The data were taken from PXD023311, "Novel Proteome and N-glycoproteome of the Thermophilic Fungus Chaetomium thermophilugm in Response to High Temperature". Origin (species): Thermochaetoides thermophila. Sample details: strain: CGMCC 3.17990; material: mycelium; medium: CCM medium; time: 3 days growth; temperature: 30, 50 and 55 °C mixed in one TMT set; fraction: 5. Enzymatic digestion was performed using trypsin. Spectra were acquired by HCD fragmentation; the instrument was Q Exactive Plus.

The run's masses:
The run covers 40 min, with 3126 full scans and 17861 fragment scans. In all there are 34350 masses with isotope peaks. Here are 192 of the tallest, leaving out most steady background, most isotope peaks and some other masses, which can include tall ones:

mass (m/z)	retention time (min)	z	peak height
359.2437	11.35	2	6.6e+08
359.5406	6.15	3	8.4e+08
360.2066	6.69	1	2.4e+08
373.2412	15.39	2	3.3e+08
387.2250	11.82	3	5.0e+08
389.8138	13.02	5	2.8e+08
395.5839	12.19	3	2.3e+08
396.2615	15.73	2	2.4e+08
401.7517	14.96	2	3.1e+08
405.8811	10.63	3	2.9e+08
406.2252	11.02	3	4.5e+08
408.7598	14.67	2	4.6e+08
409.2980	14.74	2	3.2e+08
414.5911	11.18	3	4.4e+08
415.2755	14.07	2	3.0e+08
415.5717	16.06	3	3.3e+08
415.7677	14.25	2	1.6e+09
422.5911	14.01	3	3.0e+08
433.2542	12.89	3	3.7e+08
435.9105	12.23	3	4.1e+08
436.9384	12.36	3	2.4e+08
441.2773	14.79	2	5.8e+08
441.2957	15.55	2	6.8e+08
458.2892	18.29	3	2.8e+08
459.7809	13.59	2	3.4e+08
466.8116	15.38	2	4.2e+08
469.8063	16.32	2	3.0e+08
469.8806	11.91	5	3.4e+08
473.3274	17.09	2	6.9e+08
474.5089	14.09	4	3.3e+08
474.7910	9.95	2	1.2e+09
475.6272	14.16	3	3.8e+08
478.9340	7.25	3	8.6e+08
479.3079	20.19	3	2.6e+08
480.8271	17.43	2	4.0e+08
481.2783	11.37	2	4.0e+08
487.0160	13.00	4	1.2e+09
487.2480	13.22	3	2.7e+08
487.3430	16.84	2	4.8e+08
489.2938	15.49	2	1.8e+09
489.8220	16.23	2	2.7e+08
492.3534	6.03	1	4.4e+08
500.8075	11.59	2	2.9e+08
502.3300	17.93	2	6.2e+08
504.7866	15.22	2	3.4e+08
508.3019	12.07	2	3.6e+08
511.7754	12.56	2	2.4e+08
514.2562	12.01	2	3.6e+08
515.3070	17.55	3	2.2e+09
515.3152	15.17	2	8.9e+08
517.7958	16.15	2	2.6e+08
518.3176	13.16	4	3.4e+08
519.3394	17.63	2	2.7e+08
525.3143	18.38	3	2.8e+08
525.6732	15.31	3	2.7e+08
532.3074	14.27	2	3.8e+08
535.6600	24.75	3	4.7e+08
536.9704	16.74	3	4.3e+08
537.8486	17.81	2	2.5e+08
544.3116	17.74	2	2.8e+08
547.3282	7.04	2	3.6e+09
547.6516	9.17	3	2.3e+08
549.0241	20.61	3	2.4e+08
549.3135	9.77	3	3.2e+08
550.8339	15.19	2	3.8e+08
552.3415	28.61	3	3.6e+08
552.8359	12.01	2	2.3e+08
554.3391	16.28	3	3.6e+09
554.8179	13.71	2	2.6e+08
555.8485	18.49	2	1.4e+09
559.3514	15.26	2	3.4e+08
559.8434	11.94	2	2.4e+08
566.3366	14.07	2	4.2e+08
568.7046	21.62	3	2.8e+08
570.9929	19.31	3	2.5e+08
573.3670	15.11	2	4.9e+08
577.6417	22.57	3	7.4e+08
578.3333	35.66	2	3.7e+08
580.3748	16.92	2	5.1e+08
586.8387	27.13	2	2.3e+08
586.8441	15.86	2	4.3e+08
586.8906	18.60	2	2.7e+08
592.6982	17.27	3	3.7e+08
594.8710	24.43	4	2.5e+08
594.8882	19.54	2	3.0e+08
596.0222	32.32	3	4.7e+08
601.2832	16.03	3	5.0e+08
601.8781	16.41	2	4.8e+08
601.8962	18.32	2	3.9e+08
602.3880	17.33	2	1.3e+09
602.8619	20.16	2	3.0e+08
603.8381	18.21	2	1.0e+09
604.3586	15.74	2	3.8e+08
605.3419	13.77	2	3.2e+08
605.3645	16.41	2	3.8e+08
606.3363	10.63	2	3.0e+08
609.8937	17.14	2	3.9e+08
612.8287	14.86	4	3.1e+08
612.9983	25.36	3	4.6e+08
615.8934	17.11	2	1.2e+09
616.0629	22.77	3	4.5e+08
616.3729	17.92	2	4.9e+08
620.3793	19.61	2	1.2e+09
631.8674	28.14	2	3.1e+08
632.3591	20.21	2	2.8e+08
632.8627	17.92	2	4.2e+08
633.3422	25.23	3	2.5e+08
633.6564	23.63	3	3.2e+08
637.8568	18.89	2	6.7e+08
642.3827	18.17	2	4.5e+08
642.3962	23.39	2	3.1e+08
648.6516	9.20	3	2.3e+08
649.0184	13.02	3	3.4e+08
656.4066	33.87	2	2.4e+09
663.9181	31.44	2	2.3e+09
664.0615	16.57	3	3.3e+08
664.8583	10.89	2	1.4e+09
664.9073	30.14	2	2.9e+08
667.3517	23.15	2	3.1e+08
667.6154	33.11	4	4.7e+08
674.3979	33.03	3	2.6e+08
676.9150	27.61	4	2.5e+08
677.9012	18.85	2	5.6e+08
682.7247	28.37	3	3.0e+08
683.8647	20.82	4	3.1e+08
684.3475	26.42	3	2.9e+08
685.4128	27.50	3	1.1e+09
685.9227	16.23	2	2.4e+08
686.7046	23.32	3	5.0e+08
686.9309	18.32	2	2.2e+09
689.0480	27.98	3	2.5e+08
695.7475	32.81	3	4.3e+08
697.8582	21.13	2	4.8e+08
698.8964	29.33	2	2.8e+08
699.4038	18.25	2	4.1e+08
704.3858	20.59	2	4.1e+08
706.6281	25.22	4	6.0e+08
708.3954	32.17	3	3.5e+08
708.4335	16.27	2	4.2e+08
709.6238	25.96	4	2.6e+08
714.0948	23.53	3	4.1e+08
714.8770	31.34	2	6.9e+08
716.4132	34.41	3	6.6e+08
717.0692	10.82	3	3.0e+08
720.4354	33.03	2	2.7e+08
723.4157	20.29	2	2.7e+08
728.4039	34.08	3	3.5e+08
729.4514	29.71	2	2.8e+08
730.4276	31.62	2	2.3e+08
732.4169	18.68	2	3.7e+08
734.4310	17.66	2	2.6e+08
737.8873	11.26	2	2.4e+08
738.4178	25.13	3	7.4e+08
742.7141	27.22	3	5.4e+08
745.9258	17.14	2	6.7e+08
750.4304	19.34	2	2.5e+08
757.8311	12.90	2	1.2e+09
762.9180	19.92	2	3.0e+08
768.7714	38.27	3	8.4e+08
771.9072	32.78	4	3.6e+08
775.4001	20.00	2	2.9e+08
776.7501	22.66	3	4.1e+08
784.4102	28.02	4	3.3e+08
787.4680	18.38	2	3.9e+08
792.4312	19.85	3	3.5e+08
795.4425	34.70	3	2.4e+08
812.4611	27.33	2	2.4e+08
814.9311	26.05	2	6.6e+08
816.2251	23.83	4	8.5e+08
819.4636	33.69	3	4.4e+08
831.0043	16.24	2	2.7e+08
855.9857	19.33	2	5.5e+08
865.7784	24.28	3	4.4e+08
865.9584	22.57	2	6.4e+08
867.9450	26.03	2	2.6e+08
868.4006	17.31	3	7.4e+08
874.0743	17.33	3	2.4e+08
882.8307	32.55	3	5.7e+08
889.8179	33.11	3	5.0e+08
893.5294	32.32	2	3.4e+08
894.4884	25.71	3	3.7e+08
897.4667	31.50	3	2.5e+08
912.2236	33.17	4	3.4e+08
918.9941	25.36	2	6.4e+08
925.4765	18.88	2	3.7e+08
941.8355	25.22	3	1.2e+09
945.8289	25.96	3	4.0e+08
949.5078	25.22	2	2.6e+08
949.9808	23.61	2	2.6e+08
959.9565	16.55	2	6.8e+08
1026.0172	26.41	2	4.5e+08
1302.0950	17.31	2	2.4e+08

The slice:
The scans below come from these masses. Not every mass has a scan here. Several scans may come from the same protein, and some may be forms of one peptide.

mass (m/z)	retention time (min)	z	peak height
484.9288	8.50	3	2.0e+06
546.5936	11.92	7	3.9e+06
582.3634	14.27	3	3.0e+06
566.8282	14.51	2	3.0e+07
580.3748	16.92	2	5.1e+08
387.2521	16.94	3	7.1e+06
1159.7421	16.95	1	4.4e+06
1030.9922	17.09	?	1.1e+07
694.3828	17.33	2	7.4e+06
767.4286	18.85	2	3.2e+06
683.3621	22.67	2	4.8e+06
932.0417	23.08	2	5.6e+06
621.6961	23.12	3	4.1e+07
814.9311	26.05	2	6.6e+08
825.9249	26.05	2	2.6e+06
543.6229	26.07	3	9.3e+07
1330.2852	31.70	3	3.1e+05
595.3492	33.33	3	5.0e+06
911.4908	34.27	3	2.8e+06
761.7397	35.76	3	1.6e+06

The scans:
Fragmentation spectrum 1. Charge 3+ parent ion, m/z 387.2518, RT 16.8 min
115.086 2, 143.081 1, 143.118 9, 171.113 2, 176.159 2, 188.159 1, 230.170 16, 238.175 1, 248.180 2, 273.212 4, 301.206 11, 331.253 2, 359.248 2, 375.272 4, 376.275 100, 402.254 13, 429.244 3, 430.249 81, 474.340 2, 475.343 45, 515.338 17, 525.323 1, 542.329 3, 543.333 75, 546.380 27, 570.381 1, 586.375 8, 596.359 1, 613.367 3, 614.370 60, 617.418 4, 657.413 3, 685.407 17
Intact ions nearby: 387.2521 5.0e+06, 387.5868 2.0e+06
Fragment annotation:
| m/z | ion |
|---|---|
| 376.28 | y1 +K(+229.16) |
| 475.34 | y2 +V |
| 238.18 | y2^2 |
| 546.38 | y3 +A |
| 617.42 | y4 +A |
| 301.21 | b1 +(+229.16)-A |
| 430.25 | b2 +E |
| 543.33 | b3 +L |
| 614.37 | b4 +A |
| 685.41 | b5 +A |
| 359.25 | y1-NH3 |
| 525.32 | b3-H2O |
| 596.36 | b4-H2O |
| 273.21 | a1 |
| 402.25 | a2 |
| 515.34 | a3 |
| 586.38 | a4 |
| 657.41 | a5 |
| 115.09 | internal AA-CO |
| 143.08 | internal AA |
| 143.12 | internal AV-CO |
| 171.11 | internal AV |
| 230.17 | intact tag |
Best match: (+229.16)-AELAAVK(+229.16)
Confidence: confident
Source protein: peptidylprolyl isomerase (CTHT_0046150, G0S9J9, Chaetomium thermophilum)

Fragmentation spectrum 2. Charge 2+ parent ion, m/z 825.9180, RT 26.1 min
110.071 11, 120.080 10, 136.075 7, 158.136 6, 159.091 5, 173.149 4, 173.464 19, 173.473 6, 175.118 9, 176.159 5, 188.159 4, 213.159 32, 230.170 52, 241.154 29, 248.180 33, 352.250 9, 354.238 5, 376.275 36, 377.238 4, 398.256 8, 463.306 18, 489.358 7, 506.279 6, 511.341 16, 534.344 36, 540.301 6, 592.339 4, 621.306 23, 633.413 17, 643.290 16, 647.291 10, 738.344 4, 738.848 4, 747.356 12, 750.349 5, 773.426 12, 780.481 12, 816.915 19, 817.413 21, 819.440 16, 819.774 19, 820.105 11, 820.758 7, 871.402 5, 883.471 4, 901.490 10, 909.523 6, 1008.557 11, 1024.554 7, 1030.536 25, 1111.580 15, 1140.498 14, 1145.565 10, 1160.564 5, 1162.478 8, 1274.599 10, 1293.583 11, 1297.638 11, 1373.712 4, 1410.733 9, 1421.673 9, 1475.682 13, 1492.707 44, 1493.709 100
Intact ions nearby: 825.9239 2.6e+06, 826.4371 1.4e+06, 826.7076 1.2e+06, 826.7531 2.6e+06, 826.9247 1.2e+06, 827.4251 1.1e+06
Fragment annotation:
| m/z | ion |
|---|---|
| 376.28 | y1 +K(+229.16) |
| 489.36 | y2 +L |
| 901.49 | y5 +NFE(+21.98) |
| 1030.54 | y6 +E |
| 1145.57 | y7 +D |
| 1274.60 | y8 +E |
| 377.24 | b1 +(+229.16)-F |
| 506.28 | b2 +E |
| 621.31 | b3 +D |
| 750.35 | b4 +E |
| 1162.48 | b7 +NFE(+21.98) |
| 816.92 | precursor-H2O^2 |
| 817.41 | precursor-NH3^2 |
| 120.08 | Imm-F |
| 230.17 | intact tag |
Best match: (+229.16)-FEDENFELK(+229.16), carrying a sodium ion in place of a proton (+21.982 Da) at an undetermined site
Confidence: fairly confident
Source protein: peptidylprolyl isomerase (CTHT_0046150, G0S9J9, Chaetomium thermophilum)

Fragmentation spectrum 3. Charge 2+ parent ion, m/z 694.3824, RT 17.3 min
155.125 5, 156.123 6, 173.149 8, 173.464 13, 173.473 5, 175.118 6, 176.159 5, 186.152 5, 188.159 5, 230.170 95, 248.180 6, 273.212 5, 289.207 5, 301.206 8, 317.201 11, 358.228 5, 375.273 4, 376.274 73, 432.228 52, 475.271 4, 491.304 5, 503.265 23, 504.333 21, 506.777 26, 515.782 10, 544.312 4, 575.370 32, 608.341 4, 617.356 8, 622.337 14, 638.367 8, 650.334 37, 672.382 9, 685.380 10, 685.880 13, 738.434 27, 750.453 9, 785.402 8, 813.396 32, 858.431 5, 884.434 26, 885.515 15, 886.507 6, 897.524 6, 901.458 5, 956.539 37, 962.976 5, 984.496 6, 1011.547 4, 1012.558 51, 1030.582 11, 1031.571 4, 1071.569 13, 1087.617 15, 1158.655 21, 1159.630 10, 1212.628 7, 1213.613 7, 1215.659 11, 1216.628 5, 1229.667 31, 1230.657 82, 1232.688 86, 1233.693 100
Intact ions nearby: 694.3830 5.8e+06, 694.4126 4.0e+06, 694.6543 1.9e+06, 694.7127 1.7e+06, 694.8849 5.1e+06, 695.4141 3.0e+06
Fragment annotation:
| m/z | ion |
|---|---|
| 376.27 | y1 +K(+229.16) |
| 504.33 | y2 +Q |
| 575.37 | y3 +A |
| 738.43 | y4 +Y |
| 956.54 | y6 +AF |
| 1071.57 | y7 +D |
| 317.20 | b1 +(+229.16)-S |
| 432.23 | b2 +D |
| 503.27 | b3 +A |
| 650.33 | b4 +F |
| 813.40 | b5 +Y |
| 884.43 | b6 +A |
| 289.21 | a1 |
| 475.27 | a3 |
| 622.34 | a4 |
| 785.40 | a5 |
| 685.38 | precursor-H2O^2 |
| 230.17 | intact tag |
| 685.88 | precursor-H2O^2 M+1 |
Best match: (+229.16)-SDAFYAQK(+229.16)
Confidence: confident
Source protein: Putative ubiquitin fusion degradation protein (CTHT_0001560, G0RZ35, Chaetomium thermophilum)

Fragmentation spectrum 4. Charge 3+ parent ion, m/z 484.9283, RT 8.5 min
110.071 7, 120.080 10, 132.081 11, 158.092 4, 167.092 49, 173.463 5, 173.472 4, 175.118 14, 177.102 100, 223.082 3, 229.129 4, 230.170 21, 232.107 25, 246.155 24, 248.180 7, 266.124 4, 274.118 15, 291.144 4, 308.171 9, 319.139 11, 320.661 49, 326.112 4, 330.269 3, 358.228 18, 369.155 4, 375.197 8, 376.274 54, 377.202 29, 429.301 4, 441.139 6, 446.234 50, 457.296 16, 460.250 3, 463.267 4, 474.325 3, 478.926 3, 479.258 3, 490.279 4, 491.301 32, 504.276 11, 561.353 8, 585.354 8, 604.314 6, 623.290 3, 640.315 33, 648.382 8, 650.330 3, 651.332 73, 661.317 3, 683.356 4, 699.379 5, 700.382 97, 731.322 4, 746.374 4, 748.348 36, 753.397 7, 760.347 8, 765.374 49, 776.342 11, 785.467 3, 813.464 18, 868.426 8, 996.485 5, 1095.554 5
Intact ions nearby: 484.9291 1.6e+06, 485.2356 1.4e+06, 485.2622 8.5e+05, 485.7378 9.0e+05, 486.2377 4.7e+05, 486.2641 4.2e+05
Fragment annotation:
| m/z | ion |
|---|---|
| 175.12 | y1 +R |
| 246.16 | y2 +A |
| 375.20 | y3 +E |
| 446.23 | y4 +A |
| 640.32 | y5 +H(+57.02) |
| 320.66 | y5^2 |
| 753.40 | y6 +I |
| 377.20 | y6^2 |
| 868.43 | y7 +D |
| 996.49 | y8 +Q |
| 1095.55 | y9 +V |
| 358.23 | b1 +(+229.16)-Q |
| 457.30 | b2 +V |
| 585.35 | b3 +Q |
| 700.38 | b4 +D |
| 813.46 | b5 +I |
| 504.28 | b6^2 +H(+57.02) |
| 604.31 | b8^2 +AE |
| 158.09 | y1-NH3 |
| 229.13 | y2-NH3 |
| 623.29 | y5-NH3 |
| 683.36 | b4-NH3 |
| 429.30 | a2 |
| 785.47 | a5 |
| 478.93 | precursor-H2O^3 |
| 479.26 | precursor-NH3^3 |
| 266.12 | internal H(+57.02)A |
| 308.17 | internal IH(+57.02) |
| 110.07 | Imm-H |
| 230.17 | intact tag |
Best match: (+229.16)-QVQDIH(+57.02)AEAR
Confidence: fairly confident
Source protein: RNA recognition motif-containing protein (CTHT_0044440, G0S940, Chaetomium thermophilum)

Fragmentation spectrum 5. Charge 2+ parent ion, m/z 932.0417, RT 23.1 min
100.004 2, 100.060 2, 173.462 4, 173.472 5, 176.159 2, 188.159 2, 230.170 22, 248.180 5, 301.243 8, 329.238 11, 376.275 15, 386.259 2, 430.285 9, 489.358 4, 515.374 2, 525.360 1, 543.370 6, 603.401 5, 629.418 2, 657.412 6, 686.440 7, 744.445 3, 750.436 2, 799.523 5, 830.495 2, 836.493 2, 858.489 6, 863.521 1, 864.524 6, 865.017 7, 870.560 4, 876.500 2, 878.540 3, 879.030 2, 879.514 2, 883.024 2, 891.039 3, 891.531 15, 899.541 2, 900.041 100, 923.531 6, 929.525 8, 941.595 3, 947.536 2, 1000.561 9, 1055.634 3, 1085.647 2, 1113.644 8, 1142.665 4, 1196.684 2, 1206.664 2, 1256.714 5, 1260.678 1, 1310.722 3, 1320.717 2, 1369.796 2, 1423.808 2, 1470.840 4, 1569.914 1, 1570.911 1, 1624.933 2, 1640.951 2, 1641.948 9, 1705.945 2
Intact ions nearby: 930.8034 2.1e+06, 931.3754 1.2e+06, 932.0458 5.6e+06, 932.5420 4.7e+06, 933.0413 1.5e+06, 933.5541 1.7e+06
Fragment annotation:
| m/z | ion |
|---|---|
| 376.28 | y1 +K(+229.16) |
| 489.36 | y2 +I |
| 603.40 | y3 +N |
| 750.44 | y4 +M(+15.99) |
| 863.52 | y5 +L |
| 1206.66 | y9 |
| 1320.72 | y10 +N |
| 329.24 | b1 +(+229.16)-V |
| 430.29 | b2 +T |
| 543.37 | b3 +L |
| 657.41 | b4 +N |
| 744.45 | b5 +S |
| 858.49 | b6 +N |
| 929.53 | b7 +A |
| 1000.56 | b8 +A |
| 1113.64 | b9 +L |
| 1260.68 | b10 +M(+15.99) |
| 686.44 | y4-CH4SO |
| 799.52 | y5-CH4SO |
| 870.56 | y6-CH4SO |
| 941.60 | y7-CH4SO |
| 1055.63 | y8-CH4SO |
| 1142.67 | y9-CH4SO |
| 1256.71 | y10-CH4SO |
| 1369.80 | y11-CH4SO |
| 1470.84 | y12-CH4SO |
| 525.36 | b3-H2O |
| 1196.68 | b10-CH4SO |
| 1310.72 | b11-CH4SO |
| 1423.81 | b12-CH4SO |
| 301.24 | a1 |
| 515.37 | a3 |
| 629.42 | a4 |
| 830.50 | a6 |
| 1085.65 | a9 |
| 900.04 | precursor-CH4SO^2 |
| 923.53 | precursor-NH3^2 |
| 230.17 | intact tag |
Best match: (+229.16)-VTLNSNAALM(+15.99)NIK(+229.16)
Confidence: confident
Source protein: peptidylprolyl isomerase (CTHT_0046150, G0S9J9, Chaetomium thermophilum)

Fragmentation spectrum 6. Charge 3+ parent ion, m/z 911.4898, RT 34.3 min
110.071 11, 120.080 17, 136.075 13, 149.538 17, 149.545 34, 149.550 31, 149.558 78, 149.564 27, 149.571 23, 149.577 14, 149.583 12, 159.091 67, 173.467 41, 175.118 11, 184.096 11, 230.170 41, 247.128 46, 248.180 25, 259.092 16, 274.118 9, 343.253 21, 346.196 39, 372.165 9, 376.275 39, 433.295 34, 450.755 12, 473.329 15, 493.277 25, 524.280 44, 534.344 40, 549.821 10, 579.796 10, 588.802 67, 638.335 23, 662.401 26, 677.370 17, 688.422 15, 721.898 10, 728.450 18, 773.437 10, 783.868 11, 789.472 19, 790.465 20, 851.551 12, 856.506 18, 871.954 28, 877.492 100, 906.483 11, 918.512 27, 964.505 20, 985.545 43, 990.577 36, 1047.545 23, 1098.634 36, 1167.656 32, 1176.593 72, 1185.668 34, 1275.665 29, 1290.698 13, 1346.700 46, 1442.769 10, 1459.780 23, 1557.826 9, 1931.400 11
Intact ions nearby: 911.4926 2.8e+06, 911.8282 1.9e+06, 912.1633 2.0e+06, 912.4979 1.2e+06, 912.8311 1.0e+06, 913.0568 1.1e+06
Fragment annotation:
| m/z | ion |
|---|---|
| 376.28 | y1 +K(+229.16) |
| 433.30 | y2 +G |
| 534.34 | y3 +T |
| 662.40 | y4 +Q |
| 790.47 | y5 +Q |
| 877.49 | y6 +S |
| 990.58 | y7 +I |
| 1290.70 | y9 +NW |
| 343.25 | b1 +(+229.16)-I |
| 728.45 | b5 |
| 856.51 | b6 +Q |
| 985.55 | b7 +E |
| 1098.63 | b8 +L |
| 1185.67 | b9 +S |
| 1442.77 | b11 +WA |
| 773.44 | y5-NH3 |
| 1167.66 | b9-H2O |
| 372.17 | internal WAN |
| 159.09 | Imm-W |
| 230.17 | intact tag |
Best match: (+229.16)-ILSGQQELSWANWISQQTGK(+229.16)
Confidence: fairly confident
Source protein: Uncharacterized protein (CTHT_0011220, G0S0U0, Chaetomium thermophilum)

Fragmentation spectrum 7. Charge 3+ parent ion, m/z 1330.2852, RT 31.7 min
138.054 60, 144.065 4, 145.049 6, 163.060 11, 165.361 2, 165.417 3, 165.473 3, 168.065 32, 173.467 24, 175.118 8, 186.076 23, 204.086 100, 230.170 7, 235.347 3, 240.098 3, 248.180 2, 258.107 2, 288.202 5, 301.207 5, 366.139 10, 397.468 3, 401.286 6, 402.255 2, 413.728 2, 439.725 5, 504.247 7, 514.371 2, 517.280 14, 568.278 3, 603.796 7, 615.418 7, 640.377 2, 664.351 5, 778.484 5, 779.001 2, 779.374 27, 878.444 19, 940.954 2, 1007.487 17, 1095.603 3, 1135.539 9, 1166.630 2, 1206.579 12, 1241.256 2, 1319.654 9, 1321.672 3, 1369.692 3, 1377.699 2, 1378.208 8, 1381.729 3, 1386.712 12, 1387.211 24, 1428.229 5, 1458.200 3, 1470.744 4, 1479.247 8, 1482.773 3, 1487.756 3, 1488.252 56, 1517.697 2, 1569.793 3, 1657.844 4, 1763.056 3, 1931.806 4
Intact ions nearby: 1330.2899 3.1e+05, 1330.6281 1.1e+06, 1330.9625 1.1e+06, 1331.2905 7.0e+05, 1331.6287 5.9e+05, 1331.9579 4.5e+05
Fragment annotation:
| m/z | ion |
|---|---|
| 175.12 | y1 +R |
| 288.20 | y2 +I |
| 401.29 | y3 +I |
| 514.37 | y4 +L |
| 615.42 | y5 +T |
| 778.48 | y6 +Y |
| 301.21 | b1 +(+229.16)-A |
| 402.26 | b2 +T |
| 517.28 | b3 +D |
| 664.35 | b4 +F |
| 779.37 | b5 +D |
| 878.44 | b6 +V |
| 1007.49 | b7 +E |
| 1135.54 | b8 +Q |
| 1206.58 | b9 +A |
| 1319.65 | b10 +L |
| 138.05 | ox HexNAc fragment |
| 144.07 | ox HexNAc fragment |
| 168.07 | ox HexNAc-2H2O |
| 186.08 | ox HexNAc-H2O |
| 204.09 | ox HexNAc |
| 366.14 | ox HexHexNAc |
| 1386.71 | Y0^2 |
| 1488.25 | Y1^2 |
| 240.10 | internal EQ-H2O |
| 258.11 | internal EQ |
| 230.17 | intact tag |
| 1387.21 | Y0^2 M+1 |
Best match: (+229.16)-ATDFDVEQALSSTTNAN(+1216.42)YTLIIR
Confidence: fairly confident
Source protein: Uncharacterized protein (CTHT_0011220, G0S0U0, Chaetomium thermophilum)

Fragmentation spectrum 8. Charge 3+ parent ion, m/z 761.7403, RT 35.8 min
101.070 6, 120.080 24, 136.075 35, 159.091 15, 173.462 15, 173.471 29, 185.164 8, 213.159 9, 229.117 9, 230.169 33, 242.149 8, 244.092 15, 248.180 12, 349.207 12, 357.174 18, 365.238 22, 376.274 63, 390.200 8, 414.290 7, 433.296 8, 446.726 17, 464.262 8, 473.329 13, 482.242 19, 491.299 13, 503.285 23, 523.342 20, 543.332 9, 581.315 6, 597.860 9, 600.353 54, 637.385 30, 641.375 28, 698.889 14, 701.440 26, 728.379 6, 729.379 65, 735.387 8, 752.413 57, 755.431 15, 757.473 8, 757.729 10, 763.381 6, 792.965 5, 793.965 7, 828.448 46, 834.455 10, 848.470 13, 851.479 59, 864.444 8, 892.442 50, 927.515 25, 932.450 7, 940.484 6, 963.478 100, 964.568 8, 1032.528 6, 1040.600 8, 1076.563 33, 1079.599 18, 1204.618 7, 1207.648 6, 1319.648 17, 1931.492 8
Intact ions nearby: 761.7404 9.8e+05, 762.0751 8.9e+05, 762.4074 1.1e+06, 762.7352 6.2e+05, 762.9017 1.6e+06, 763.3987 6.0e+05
Fragment annotation:
| m/z | ion |
|---|---|
| 376.27 | y1 +K(+229.16) |
| 523.34 | y2 +F |
| 637.39 | y3 +N |
| 752.41 | y4 +D |
| 851.48 | y5 +V |
| 964.57 | y6 +I |
| 1079.60 | y7 +D |
| 1207.65 | y8 +Q |
| 390.20 | b1 +(+229.16)-C(+57.02) |
| 503.29 | b2 +L |
| 729.38 | b4 +PE |
| 892.44 | b5 +Y |
| 963.48 | b6 +A |
| 1076.56 | b7 +L |
| 1204.62 | b8 +Q |
| 1319.65 | b9 +D |
| 735.39 | y4-NH3 |
| 834.46 | y5-NH3 |
| 864.44 | a5 |
| 185.16 | internal IV-CO |
| 213.16 | internal IV |
| 229.12 | internal DI |
| 242.15 | internal LQ |
| 244.09 | internal QD |
| 357.17 | internal LQD |
| 101.07 | Imm-Q |
| 120.08 | Imm-F |
| 136.08 | Imm-Y |
| 230.17 | intact tag |
Best match: (+229.16)-C(+57.02)LPEYALQDIVDNFK(+229.16)
Confidence: confident
Source protein: Putative ubiquitin fusion degradation protein (CTHT_0001560, G0RZ35, Chaetomium thermophilum)

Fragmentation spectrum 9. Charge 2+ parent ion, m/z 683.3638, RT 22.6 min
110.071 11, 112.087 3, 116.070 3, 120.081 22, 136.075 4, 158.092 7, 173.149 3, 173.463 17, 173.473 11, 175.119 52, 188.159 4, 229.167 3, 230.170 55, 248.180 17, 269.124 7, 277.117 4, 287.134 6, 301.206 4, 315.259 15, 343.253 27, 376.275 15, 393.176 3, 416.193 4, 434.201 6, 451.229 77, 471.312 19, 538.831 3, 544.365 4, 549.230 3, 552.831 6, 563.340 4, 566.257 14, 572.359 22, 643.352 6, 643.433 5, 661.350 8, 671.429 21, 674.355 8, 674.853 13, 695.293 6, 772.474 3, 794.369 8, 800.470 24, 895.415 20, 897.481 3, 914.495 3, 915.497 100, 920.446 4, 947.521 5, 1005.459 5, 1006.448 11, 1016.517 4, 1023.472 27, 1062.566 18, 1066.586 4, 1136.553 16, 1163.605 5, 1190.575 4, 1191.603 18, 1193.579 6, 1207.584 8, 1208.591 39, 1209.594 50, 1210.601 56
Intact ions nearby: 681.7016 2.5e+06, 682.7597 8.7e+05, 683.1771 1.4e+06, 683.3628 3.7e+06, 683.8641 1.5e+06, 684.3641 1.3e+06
Fragment annotation:
| m/z | ion |
|---|---|
| 175.12 | y1 +R |
| 451.23 | y3 +FE |
| 566.26 | y4 +D |
| 695.29 | y5 +E |
| 794.37 | y6 +V |
| 895.42 | y7 +T |
| 1023.47 | y8 +Q |
| 343.25 | b1 +(+229.16)-L |
| 471.31 | b2 +Q |
| 572.36 | b3 +T |
| 671.43 | b4 +V |
| 800.47 | b5 +E |
| 915.50 | b6 +D |
| 1062.57 | b7 +F |
| 1191.60 | b8 +E |
| 158.09 | y1-NH3 |
| 287.13 | y2-NH3 |
| 434.20 | y3-NH3 |
| 549.23 | y4-NH3 |
| 1005.46 | y8-H2O |
| 1006.45 | y8-NH3 |
| 897.48 | b6-H2O |
| 315.26 | a1 |
| 544.37 | a3 |
| 643.43 | a4 |
| 772.47 | a5 |
| 1163.61 | a8 |
| 674.36 | precursor-H2O^2 |
| 674.85 | precursor-NH3^2 |
| 277.12 | internal FE |
| 112.09 | Imm-R-NH3 |
| 120.08 | Imm-F |
| 230.17 | intact tag |
Best match: (+229.16)-LQTVEDFER
Confidence: confident
Source protein: Uncharacterized protein (CTHT_0029810, G0S8G6, Chaetomium thermophilum)

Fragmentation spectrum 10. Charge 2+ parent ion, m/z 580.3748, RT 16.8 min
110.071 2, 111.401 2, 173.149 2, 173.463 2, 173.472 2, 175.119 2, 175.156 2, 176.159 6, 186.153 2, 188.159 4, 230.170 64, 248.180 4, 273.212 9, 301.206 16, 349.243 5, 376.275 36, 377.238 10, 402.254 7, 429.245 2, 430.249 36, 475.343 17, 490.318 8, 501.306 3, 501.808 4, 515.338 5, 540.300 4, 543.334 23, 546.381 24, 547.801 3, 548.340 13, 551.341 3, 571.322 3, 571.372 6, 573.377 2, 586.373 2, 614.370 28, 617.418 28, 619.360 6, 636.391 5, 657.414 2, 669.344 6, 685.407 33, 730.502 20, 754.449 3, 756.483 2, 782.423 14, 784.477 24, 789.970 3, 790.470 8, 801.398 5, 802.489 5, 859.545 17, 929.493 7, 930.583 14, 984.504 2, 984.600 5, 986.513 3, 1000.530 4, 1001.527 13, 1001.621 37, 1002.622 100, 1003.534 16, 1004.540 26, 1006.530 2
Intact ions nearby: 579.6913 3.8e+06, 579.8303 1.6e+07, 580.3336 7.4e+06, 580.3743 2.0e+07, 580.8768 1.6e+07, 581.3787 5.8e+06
Same neutral mass as scan 1, at another charge and at about the same time. Shared peaks include scan 1's b2, b3, b4, b5, y1, y2, y3 and y4.
Fragment annotation:
| m/z | ion |
|---|---|
| 376.28 | y1 +K(+229.16) |
| 475.34 | y2 +V |
| 546.38 | y3 +A |
| 617.42 | y4 +A |
| 730.50 | y5 +L |
| 859.55 | y6 +E |
| 301.21 | b1 +(+229.16)-A |
| 430.25 | b2 +E |
| 543.33 | b3 +L |
| 614.37 | b4 +A |
| 685.41 | b5 +A |
| 784.48 | b6 +V |
| 273.21 | a1 |
| 402.25 | a2 |
| 515.34 | a3 |
| 586.37 | a4 |
| 657.41 | a5 |
| 756.48 | a6 |
| 571.37 | precursor-H2O^2 |
| 230.17 | intact tag |
Best match: (+229.16)-AELAAVK(+229.16)
Confidence: confident
Source protein: peptidylprolyl isomerase (CTHT_0046150, G0S9J9, Chaetomium thermophilum)

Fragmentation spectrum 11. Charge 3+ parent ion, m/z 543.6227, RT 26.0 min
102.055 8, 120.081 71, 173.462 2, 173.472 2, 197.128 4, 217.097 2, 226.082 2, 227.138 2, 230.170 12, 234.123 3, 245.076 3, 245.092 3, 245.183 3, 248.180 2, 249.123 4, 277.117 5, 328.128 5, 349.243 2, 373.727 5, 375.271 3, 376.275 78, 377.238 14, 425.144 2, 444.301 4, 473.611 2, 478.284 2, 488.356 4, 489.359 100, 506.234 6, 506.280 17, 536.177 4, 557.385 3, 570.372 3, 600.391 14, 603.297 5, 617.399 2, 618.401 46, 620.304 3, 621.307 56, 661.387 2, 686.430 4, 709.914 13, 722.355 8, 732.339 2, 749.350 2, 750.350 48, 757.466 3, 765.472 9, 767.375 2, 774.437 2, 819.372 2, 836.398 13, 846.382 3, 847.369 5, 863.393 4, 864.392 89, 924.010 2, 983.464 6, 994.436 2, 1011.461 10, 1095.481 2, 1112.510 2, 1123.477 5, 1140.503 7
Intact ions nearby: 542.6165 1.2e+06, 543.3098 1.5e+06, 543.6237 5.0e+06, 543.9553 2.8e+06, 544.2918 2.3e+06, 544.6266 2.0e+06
Against scan 2, the neutral mass is about 21.98 Da lighter. The peaks in common include scan 2's b1, b2, b3, b4, y1 and y2. Shifted by that mass: scan 2's b7 to 1140.50.
Fragment annotation:
| m/z | ion |
|---|---|
| 376.28 | y1 +K(+229.16) |
| 489.36 | y2 +L |
| 245.18 | y2^2 |
| 618.40 | y3 +E |
| 765.47 | y4 +F |
| 377.24 | b1 +(+229.16)-F |
| 506.28 | b2 +E |
| 621.31 | b3 +D |
| 750.35 | b4 +E |
| 864.39 | b5 +N |
| 1011.46 | b6 +F |
| 1140.50 | b7 +E |
| 600.39 | y3-H2O |
| 603.30 | b3-H2O |
| 732.34 | b4-H2O |
| 846.38 | b5-H2O |
| 847.37 | b5-NH3 |
| 994.44 | b6-NH3 |
| 1123.48 | b7-NH3 |
| 349.24 | a1 |
| 478.28 | a2 |
| 722.36 | a4 |
| 836.40 | a5 |
| 983.46 | a6 |
| 1112.51 | a7 |
| 245.08 | internal ED |
| 249.12 | internal FE-CO |
| 277.12 | internal FE |
| 102.06 | Imm-E |
| 120.08 | Imm-F |
| 230.17 | intact tag |
Best match: (+229.16)-FEDENFELK(+229.16)
Confidence: confident
Source protein: peptidylprolyl isomerase (CTHT_0046150, G0S9J9, Chaetomium thermophilum)

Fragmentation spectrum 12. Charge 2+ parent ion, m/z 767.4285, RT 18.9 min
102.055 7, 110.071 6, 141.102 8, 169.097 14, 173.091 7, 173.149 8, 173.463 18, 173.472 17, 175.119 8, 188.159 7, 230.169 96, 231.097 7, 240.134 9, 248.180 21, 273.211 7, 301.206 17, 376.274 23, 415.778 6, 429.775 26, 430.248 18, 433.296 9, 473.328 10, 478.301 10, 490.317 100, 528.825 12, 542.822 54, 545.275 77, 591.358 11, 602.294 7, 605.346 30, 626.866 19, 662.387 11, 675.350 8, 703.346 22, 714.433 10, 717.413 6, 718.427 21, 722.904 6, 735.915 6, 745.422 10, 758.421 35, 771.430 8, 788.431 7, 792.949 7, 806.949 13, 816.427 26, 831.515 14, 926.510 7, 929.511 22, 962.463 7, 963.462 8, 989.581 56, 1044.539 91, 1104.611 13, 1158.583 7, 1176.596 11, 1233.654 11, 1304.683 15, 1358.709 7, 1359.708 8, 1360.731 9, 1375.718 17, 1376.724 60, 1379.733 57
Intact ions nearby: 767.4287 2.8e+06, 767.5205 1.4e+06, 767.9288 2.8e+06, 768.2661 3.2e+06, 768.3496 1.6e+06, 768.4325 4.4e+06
Fragment annotation:
| m/z | ion |
|---|---|
| 376.27 | y1 +K(+229.16) |
| 433.30 | y2 +G |
| 490.32 | y3 +G |
| 605.35 | y4 +D |
| 718.43 | y5 +L |
| 831.52 | y6 +L |
| 989.58 | y8 +GT |
| 1104.61 | y9 +D |
| 1233.65 | y10 +E |
| 301.21 | b1 +(+229.16)-A |
| 430.25 | b2 +E |
| 545.28 | b3 +D |
| 602.29 | b4 +G |
| 703.35 | b5 +T |
| 816.43 | b6 +L |
| 929.51 | b7 +L |
| 1044.54 | b8 +D |
| 1158.58 | b10 +GG |
| 273.21 | a1 |
| 675.35 | a5 |
| 788.43 | a6 |
| 758.42 | precursor-H2O^2 |
| 102.06 | Imm-E |
| 230.17 | intact tag |
Best match: (+229.16)-AEDGTLLDGGK(+229.16)
Confidence: confident
Source protein: Dol-P-Glc:Glc(2)Man(9)GlcNAc(2)-PP-Dol alpha-1,2-glucosyltransferase (CTHT_0037550, G0S7Z5, Chaetomium thermophilum)

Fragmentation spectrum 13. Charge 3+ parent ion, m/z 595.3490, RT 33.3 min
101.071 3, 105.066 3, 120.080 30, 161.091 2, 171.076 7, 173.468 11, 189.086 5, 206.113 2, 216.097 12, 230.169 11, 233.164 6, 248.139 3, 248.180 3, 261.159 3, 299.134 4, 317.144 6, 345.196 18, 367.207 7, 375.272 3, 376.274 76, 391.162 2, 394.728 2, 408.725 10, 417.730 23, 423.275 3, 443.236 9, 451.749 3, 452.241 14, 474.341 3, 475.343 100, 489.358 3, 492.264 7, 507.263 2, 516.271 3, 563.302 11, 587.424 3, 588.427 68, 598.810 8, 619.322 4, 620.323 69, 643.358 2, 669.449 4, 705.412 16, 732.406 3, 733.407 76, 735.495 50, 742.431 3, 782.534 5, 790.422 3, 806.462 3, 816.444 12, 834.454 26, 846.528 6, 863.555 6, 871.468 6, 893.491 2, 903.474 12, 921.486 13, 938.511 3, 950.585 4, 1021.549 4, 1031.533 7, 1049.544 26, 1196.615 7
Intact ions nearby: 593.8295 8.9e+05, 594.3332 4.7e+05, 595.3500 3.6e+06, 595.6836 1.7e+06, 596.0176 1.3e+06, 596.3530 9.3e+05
Fragment annotation:
| m/z | ion |
|---|---|
| 376.27 | y1 +K(+229.16) |
| 475.34 | y2 +V |
| 588.43 | y3 +L |
| 735.50 | y4 +F |
| 863.56 | y5 +Q |
| 950.59 | y6 +S |
| 345.20 | b1 +(+229.16)-N(+0.98) |
| 492.26 | b2 +F |
| 563.30 | b3 +A |
| 620.32 | b4 +G |
| 733.41 | b5 +I |
| 834.45 | b6 +T |
| 921.49 | b7 +S |
| 1049.54 | b8 +Q |
| 1196.62 | b9 +F |
| 846.53 | y5-NH3 |
| 816.44 | b6-H2O |
| 903.47 | b7-H2O |
| 1031.53 | b8-H2O |
| 705.41 | a5 |
| 806.46 | a6 |
| 893.49 | a7 |
| 1021.55 | a8 |
| 161.09 | internal TS-CO |
| 171.08 | internal TS-H2O |
| 189.09 | internal TS |
| 216.10 | internal SQ |
| 233.16 | internal FL-CO |
| 261.16 | internal FL |
| 299.13 | internal TSQ-H2O |
| 317.14 | internal TSQ |
| 101.07 | Imm-Q |
| 120.08 | Imm-F |
| 230.17 | intact tag |
Best match: (+229.16)-N(+0.98)FAGITSQFLVK(+229.16)
Confidence: confident
Source protein: Dol-P-Glc:Glc(2)Man(9)GlcNAc(2)-PP-Dol alpha-1,2-glucosyltransferase (CTHT_0037550, G0S7Z5, Chaetomium thermophilum)

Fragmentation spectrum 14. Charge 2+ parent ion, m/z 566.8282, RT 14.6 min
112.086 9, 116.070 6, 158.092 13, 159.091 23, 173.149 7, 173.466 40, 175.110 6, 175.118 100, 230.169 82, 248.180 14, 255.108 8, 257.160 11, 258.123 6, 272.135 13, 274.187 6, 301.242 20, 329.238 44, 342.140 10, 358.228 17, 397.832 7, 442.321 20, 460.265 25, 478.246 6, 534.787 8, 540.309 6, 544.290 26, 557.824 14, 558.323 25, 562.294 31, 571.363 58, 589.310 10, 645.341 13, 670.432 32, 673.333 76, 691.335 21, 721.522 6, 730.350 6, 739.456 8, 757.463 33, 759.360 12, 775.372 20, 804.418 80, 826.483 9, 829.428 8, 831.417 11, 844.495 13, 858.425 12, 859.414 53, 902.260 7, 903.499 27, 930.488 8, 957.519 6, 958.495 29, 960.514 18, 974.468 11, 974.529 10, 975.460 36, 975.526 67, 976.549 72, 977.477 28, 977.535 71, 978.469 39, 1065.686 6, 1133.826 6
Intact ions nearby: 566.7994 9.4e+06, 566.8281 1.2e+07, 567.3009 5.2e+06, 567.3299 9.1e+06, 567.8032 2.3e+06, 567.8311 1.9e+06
Fragment annotation:
| m/z | ion |
|---|---|
| 175.12 | y1 +R |
| 562.29 | y5 |
| 691.34 | y6 +E |
| 804.42 | y7 +L |
| 329.24 | b1 +(+229.16)-V |
| 442.32 | b2 +L |
| 571.36 | b3 +E |
| 670.43 | b4 +V |
| 757.46 | b5 +S |
| 844.50 | b6 +S |
| 158.09 | y1-NH3 |
| 272.14 | y2-NH3 |
| 739.46 | b5-H2O |
| 826.48 | b6-H2O |
| 301.24 | a1 |
| 557.82 | precursor-H2O^2 |
| 112.09 | Imm-R-NH3 |
| 230.17 | intact tag |
Best match: (+229.16)-VLEVSSNR
Confidence: confident
Source protein: Protein phosphatase 1 regulatory subunit 7 (CTHT_0056940, G0SCE6, Chaetomium thermophilum)
Further peaks fit a co-eluting peptide: (+229.16)-QGEEWVR, charge 2, m/z 566.80; its peaks: y2 274.19, y3 460.27, b3 544.29, y4 589.31, b4 673.33, y6 775.37, b5 859.41

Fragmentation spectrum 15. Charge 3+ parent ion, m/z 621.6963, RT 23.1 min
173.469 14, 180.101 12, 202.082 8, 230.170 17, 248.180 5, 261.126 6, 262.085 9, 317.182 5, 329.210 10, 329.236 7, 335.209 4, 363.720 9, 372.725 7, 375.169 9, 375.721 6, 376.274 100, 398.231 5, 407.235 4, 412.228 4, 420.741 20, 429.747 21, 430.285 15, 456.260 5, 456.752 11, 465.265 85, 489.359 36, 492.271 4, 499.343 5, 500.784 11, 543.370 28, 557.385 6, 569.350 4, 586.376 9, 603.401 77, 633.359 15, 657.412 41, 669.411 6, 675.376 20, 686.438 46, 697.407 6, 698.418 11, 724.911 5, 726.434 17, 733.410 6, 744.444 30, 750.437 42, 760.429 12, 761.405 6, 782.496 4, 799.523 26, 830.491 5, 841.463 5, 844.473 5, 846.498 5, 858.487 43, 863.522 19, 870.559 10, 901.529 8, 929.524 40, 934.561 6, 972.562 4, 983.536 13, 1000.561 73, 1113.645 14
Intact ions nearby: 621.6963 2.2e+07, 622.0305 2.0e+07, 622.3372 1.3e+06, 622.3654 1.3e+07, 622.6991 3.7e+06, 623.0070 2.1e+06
The same neutral mass as scan 5, at another charge and at about the same time. The peaks in common include scan 5's b7, b8, b9, y1, y2, y3, y4 and y5.
Fragment annotation:
| m/z | ion |
|---|---|
| 376.27 | y1 +K(+229.16) |
| 489.36 | y2 +I |
| 603.40 | y3 +N |
| 750.44 | y4 +M(+15.99) |
| 375.72 | y4^2 |
| 863.52 | y5 +L |
| 934.56 | y6 +A |
| 329.24 | b1 +(+229.16)-V |
| 430.29 | b2 +T |
| 543.37 | b3 +L |
| 657.41 | b4 +N |
| 744.44 | b5 +S |
| 858.49 | b6 +N |
| 929.52 | b7 +A |
| 1000.56 | b8 +A |
| 1113.65 | b9 +L |
| 586.38 | y3-NH3 |
| 686.44 | y4-CH4SO |
| 733.41 | y4-NH3 |
| 799.52 | y5-CH4SO |
| 846.50 | y5-NH3 |
| 870.56 | y6-CH4SO |
| 726.43 | b5-H2O |
| 841.46 | b6-NH3 |
| 983.54 | b8-NH3 |
| 830.49 | a6 |
| 901.53 | a7 |
| 972.56 | a8 |
| 202.08 | internal NS |
| 261.13 | internal LM(+15.99) |
| 262.09 | internal M(+15.99)N |
| 375.17 | internal LM(+15.99)N |
| 230.17 | intact tag |
Best match: (+229.16)-VTLNSNAALM(+15.99)NIK(+229.16)
Confidence: confident
Source protein: peptidylprolyl isomerase (CTHT_0046150, G0S9J9, Chaetomium thermophilum)

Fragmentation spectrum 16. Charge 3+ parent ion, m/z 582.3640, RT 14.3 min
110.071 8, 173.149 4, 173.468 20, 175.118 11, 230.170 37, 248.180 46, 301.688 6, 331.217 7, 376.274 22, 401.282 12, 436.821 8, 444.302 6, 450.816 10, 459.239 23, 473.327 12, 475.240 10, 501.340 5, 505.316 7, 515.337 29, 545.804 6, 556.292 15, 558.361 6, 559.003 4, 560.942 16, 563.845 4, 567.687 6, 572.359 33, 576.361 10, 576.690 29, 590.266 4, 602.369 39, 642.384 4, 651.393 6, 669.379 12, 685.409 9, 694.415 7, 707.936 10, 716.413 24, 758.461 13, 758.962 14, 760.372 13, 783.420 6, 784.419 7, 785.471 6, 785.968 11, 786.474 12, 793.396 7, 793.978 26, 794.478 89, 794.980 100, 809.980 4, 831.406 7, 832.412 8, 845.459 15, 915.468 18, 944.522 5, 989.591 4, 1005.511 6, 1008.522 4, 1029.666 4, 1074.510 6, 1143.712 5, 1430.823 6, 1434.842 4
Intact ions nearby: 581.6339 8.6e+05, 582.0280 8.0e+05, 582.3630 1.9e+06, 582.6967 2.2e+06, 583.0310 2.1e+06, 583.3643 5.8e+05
Fragment annotation:
| m/z | ion |
|---|---|
| 376.27 | y1 +K(+229.16) |
| 505.32 | y2 +E |
| 602.37 | y3 +P |
| 301.69 | y3^2 |
| 716.41 | y4 +N |
| 845.46 | y5 +E |
| 944.52 | y6 +V |
| 651.39 | y7^2 +K(+229.16) |
| 707.94 | y8^2 +L |
| 331.22 | b1 +(+229.16)-T |
| 444.30 | b2 +L |
| 401.28 | b3^2 +K(+229.16) |
| 450.82 | b4^2 +V |
| 1029.67 | b5 +E |
| 515.34 | b5^2 |
| 1143.71 | b6 +N |
| 572.36 | b6^2 |
| 685.41 | b8^2 +PE |
| 642.38 | y7-H2O^2 |
| 563.85 | b6-NH3^2 |
| 576.36 | precursor-H2O^3 |
| 576.69 | precursor-NH3^3 |
| 230.17 | intact tag |
Best match: (+229.16)-TLK(+229.16)VENPEK(+229.16)
Confidence: confident
Source protein: Putative ubiquitin fusion degradation protein (CTHT_0001560, G0RZ35, Chaetomium thermophilum)

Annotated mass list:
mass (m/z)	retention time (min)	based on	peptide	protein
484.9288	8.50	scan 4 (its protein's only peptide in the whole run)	(+229.16)-QVQDIH(+57.02)AEAR	RNA recognition motif-containing protein (G0S940) (rests on one peptide)
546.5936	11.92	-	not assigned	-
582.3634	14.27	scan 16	(+229.16)-TLK(+229.16)VENPEK(+229.16)	Putative ubiquitin fusion degradation protein (G0RZ35)
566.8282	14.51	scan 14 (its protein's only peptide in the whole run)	(+229.16)-VLEVSSNR	Protein phosphatase 1 regulatory subunit 7 (G0SCE6) (rests on one peptide)
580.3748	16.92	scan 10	(+229.16)-AELAAVK(+229.16)	peptidylprolyl isomerase (G0S9J9)
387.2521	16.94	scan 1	(+229.16)-AELAAVK(+229.16)	peptidylprolyl isomerase (G0S9J9)
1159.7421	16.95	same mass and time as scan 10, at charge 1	(+229.16)-AELAAVK(+229.16)	peptidylprolyl isomerase (G0S9J9)
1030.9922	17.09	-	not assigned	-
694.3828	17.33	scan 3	(+229.16)-SDAFYAQK(+229.16)	Putative ubiquitin fusion degradation protein (G0RZ35)
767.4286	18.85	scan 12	(+229.16)-AEDGTLLDGGK(+229.16)	Dol-P-Glc:Glc(2)Man(9)GlcNAc(2)-PP-Dol alpha-1,2-glucosyltransferase (G0S7Z5)
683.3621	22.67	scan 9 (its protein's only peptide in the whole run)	(+229.16)-LQTVEDFER	Uncharacterized protein (G0S8G6) (rests on one peptide)
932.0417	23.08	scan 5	(+229.16)-VTLNSNAALM(+15.99)NIK(+229.16)	peptidylprolyl isomerase (G0S9J9)
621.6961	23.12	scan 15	(+229.16)-VTLNSNAALM(+15.99)NIK(+229.16)	peptidylprolyl isomerase (G0S9J9)
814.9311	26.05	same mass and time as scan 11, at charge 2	(+229.16)-FEDENFELK(+229.16)	peptidylprolyl isomerase (G0S9J9)
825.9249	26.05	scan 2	(+229.16)-FEDENFELK(+229.16) + a sodium ion in place of a proton (+21.982 Da) (site open)	peptidylprolyl isomerase (G0S9J9)
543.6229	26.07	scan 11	(+229.16)-FEDENFELK(+229.16)	peptidylprolyl isomerase (G0S9J9)
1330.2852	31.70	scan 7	(+229.16)-ATDFDVEQALSSTTNAN(+1216.42)YTLIIR	Uncharacterized protein (G0S0U0)
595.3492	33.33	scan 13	(+229.16)-N(+0.98)FAGITSQFLVK(+229.16)	Dol-P-Glc:Glc(2)Man(9)GlcNAc(2)-PP-Dol alpha-1,2-glucosyltransferase (G0S7Z5)
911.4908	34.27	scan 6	(+229.16)-ILSGQQELSWANWISQQTGK(+229.16)	Uncharacterized protein (G0S0U0)
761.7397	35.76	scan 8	(+229.16)-C(+57.02)LPEYALQDIVDNFK(+229.16)	Putative ubiquitin fusion degradation protein (G0RZ35)

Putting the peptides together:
- Scans 1, 2, 5, 10, 11 and 15: 3 peptides of peptidylprolyl isomerase (CTHT_0046150, G0S9J9, Chaetomium thermophilum). These scans cover residues 104-112, 280-292 and 356-362 of its 382 residues.
- Scans 3, 8 and 16: 3 peptides of Putative ubiquitin fusion degradation protein (CTHT_0001560, G0RZ35, Chaetomium thermophilum). These scans cover residues 508-515, 653-667 and 907-915 of its 1104 residues.
- Scans 6 and 7: 2 peptides of Uncharacterized protein (CTHT_0011220, G0S0U0, Chaetomium thermophilum). These scans cover residues 184-203 and 270-292 of its 461 residues.
- Scans 12 and 13: 2 peptides of Dol-P-Glc:Glc(2)Man(9)GlcNAc(2)-PP-Dol alpha-1,2-glucosyltransferase (CTHT_0037550, G0S7Z5, Chaetomium thermophilum). These scans cover residues 24-35 and 611-621 of its 627 residues.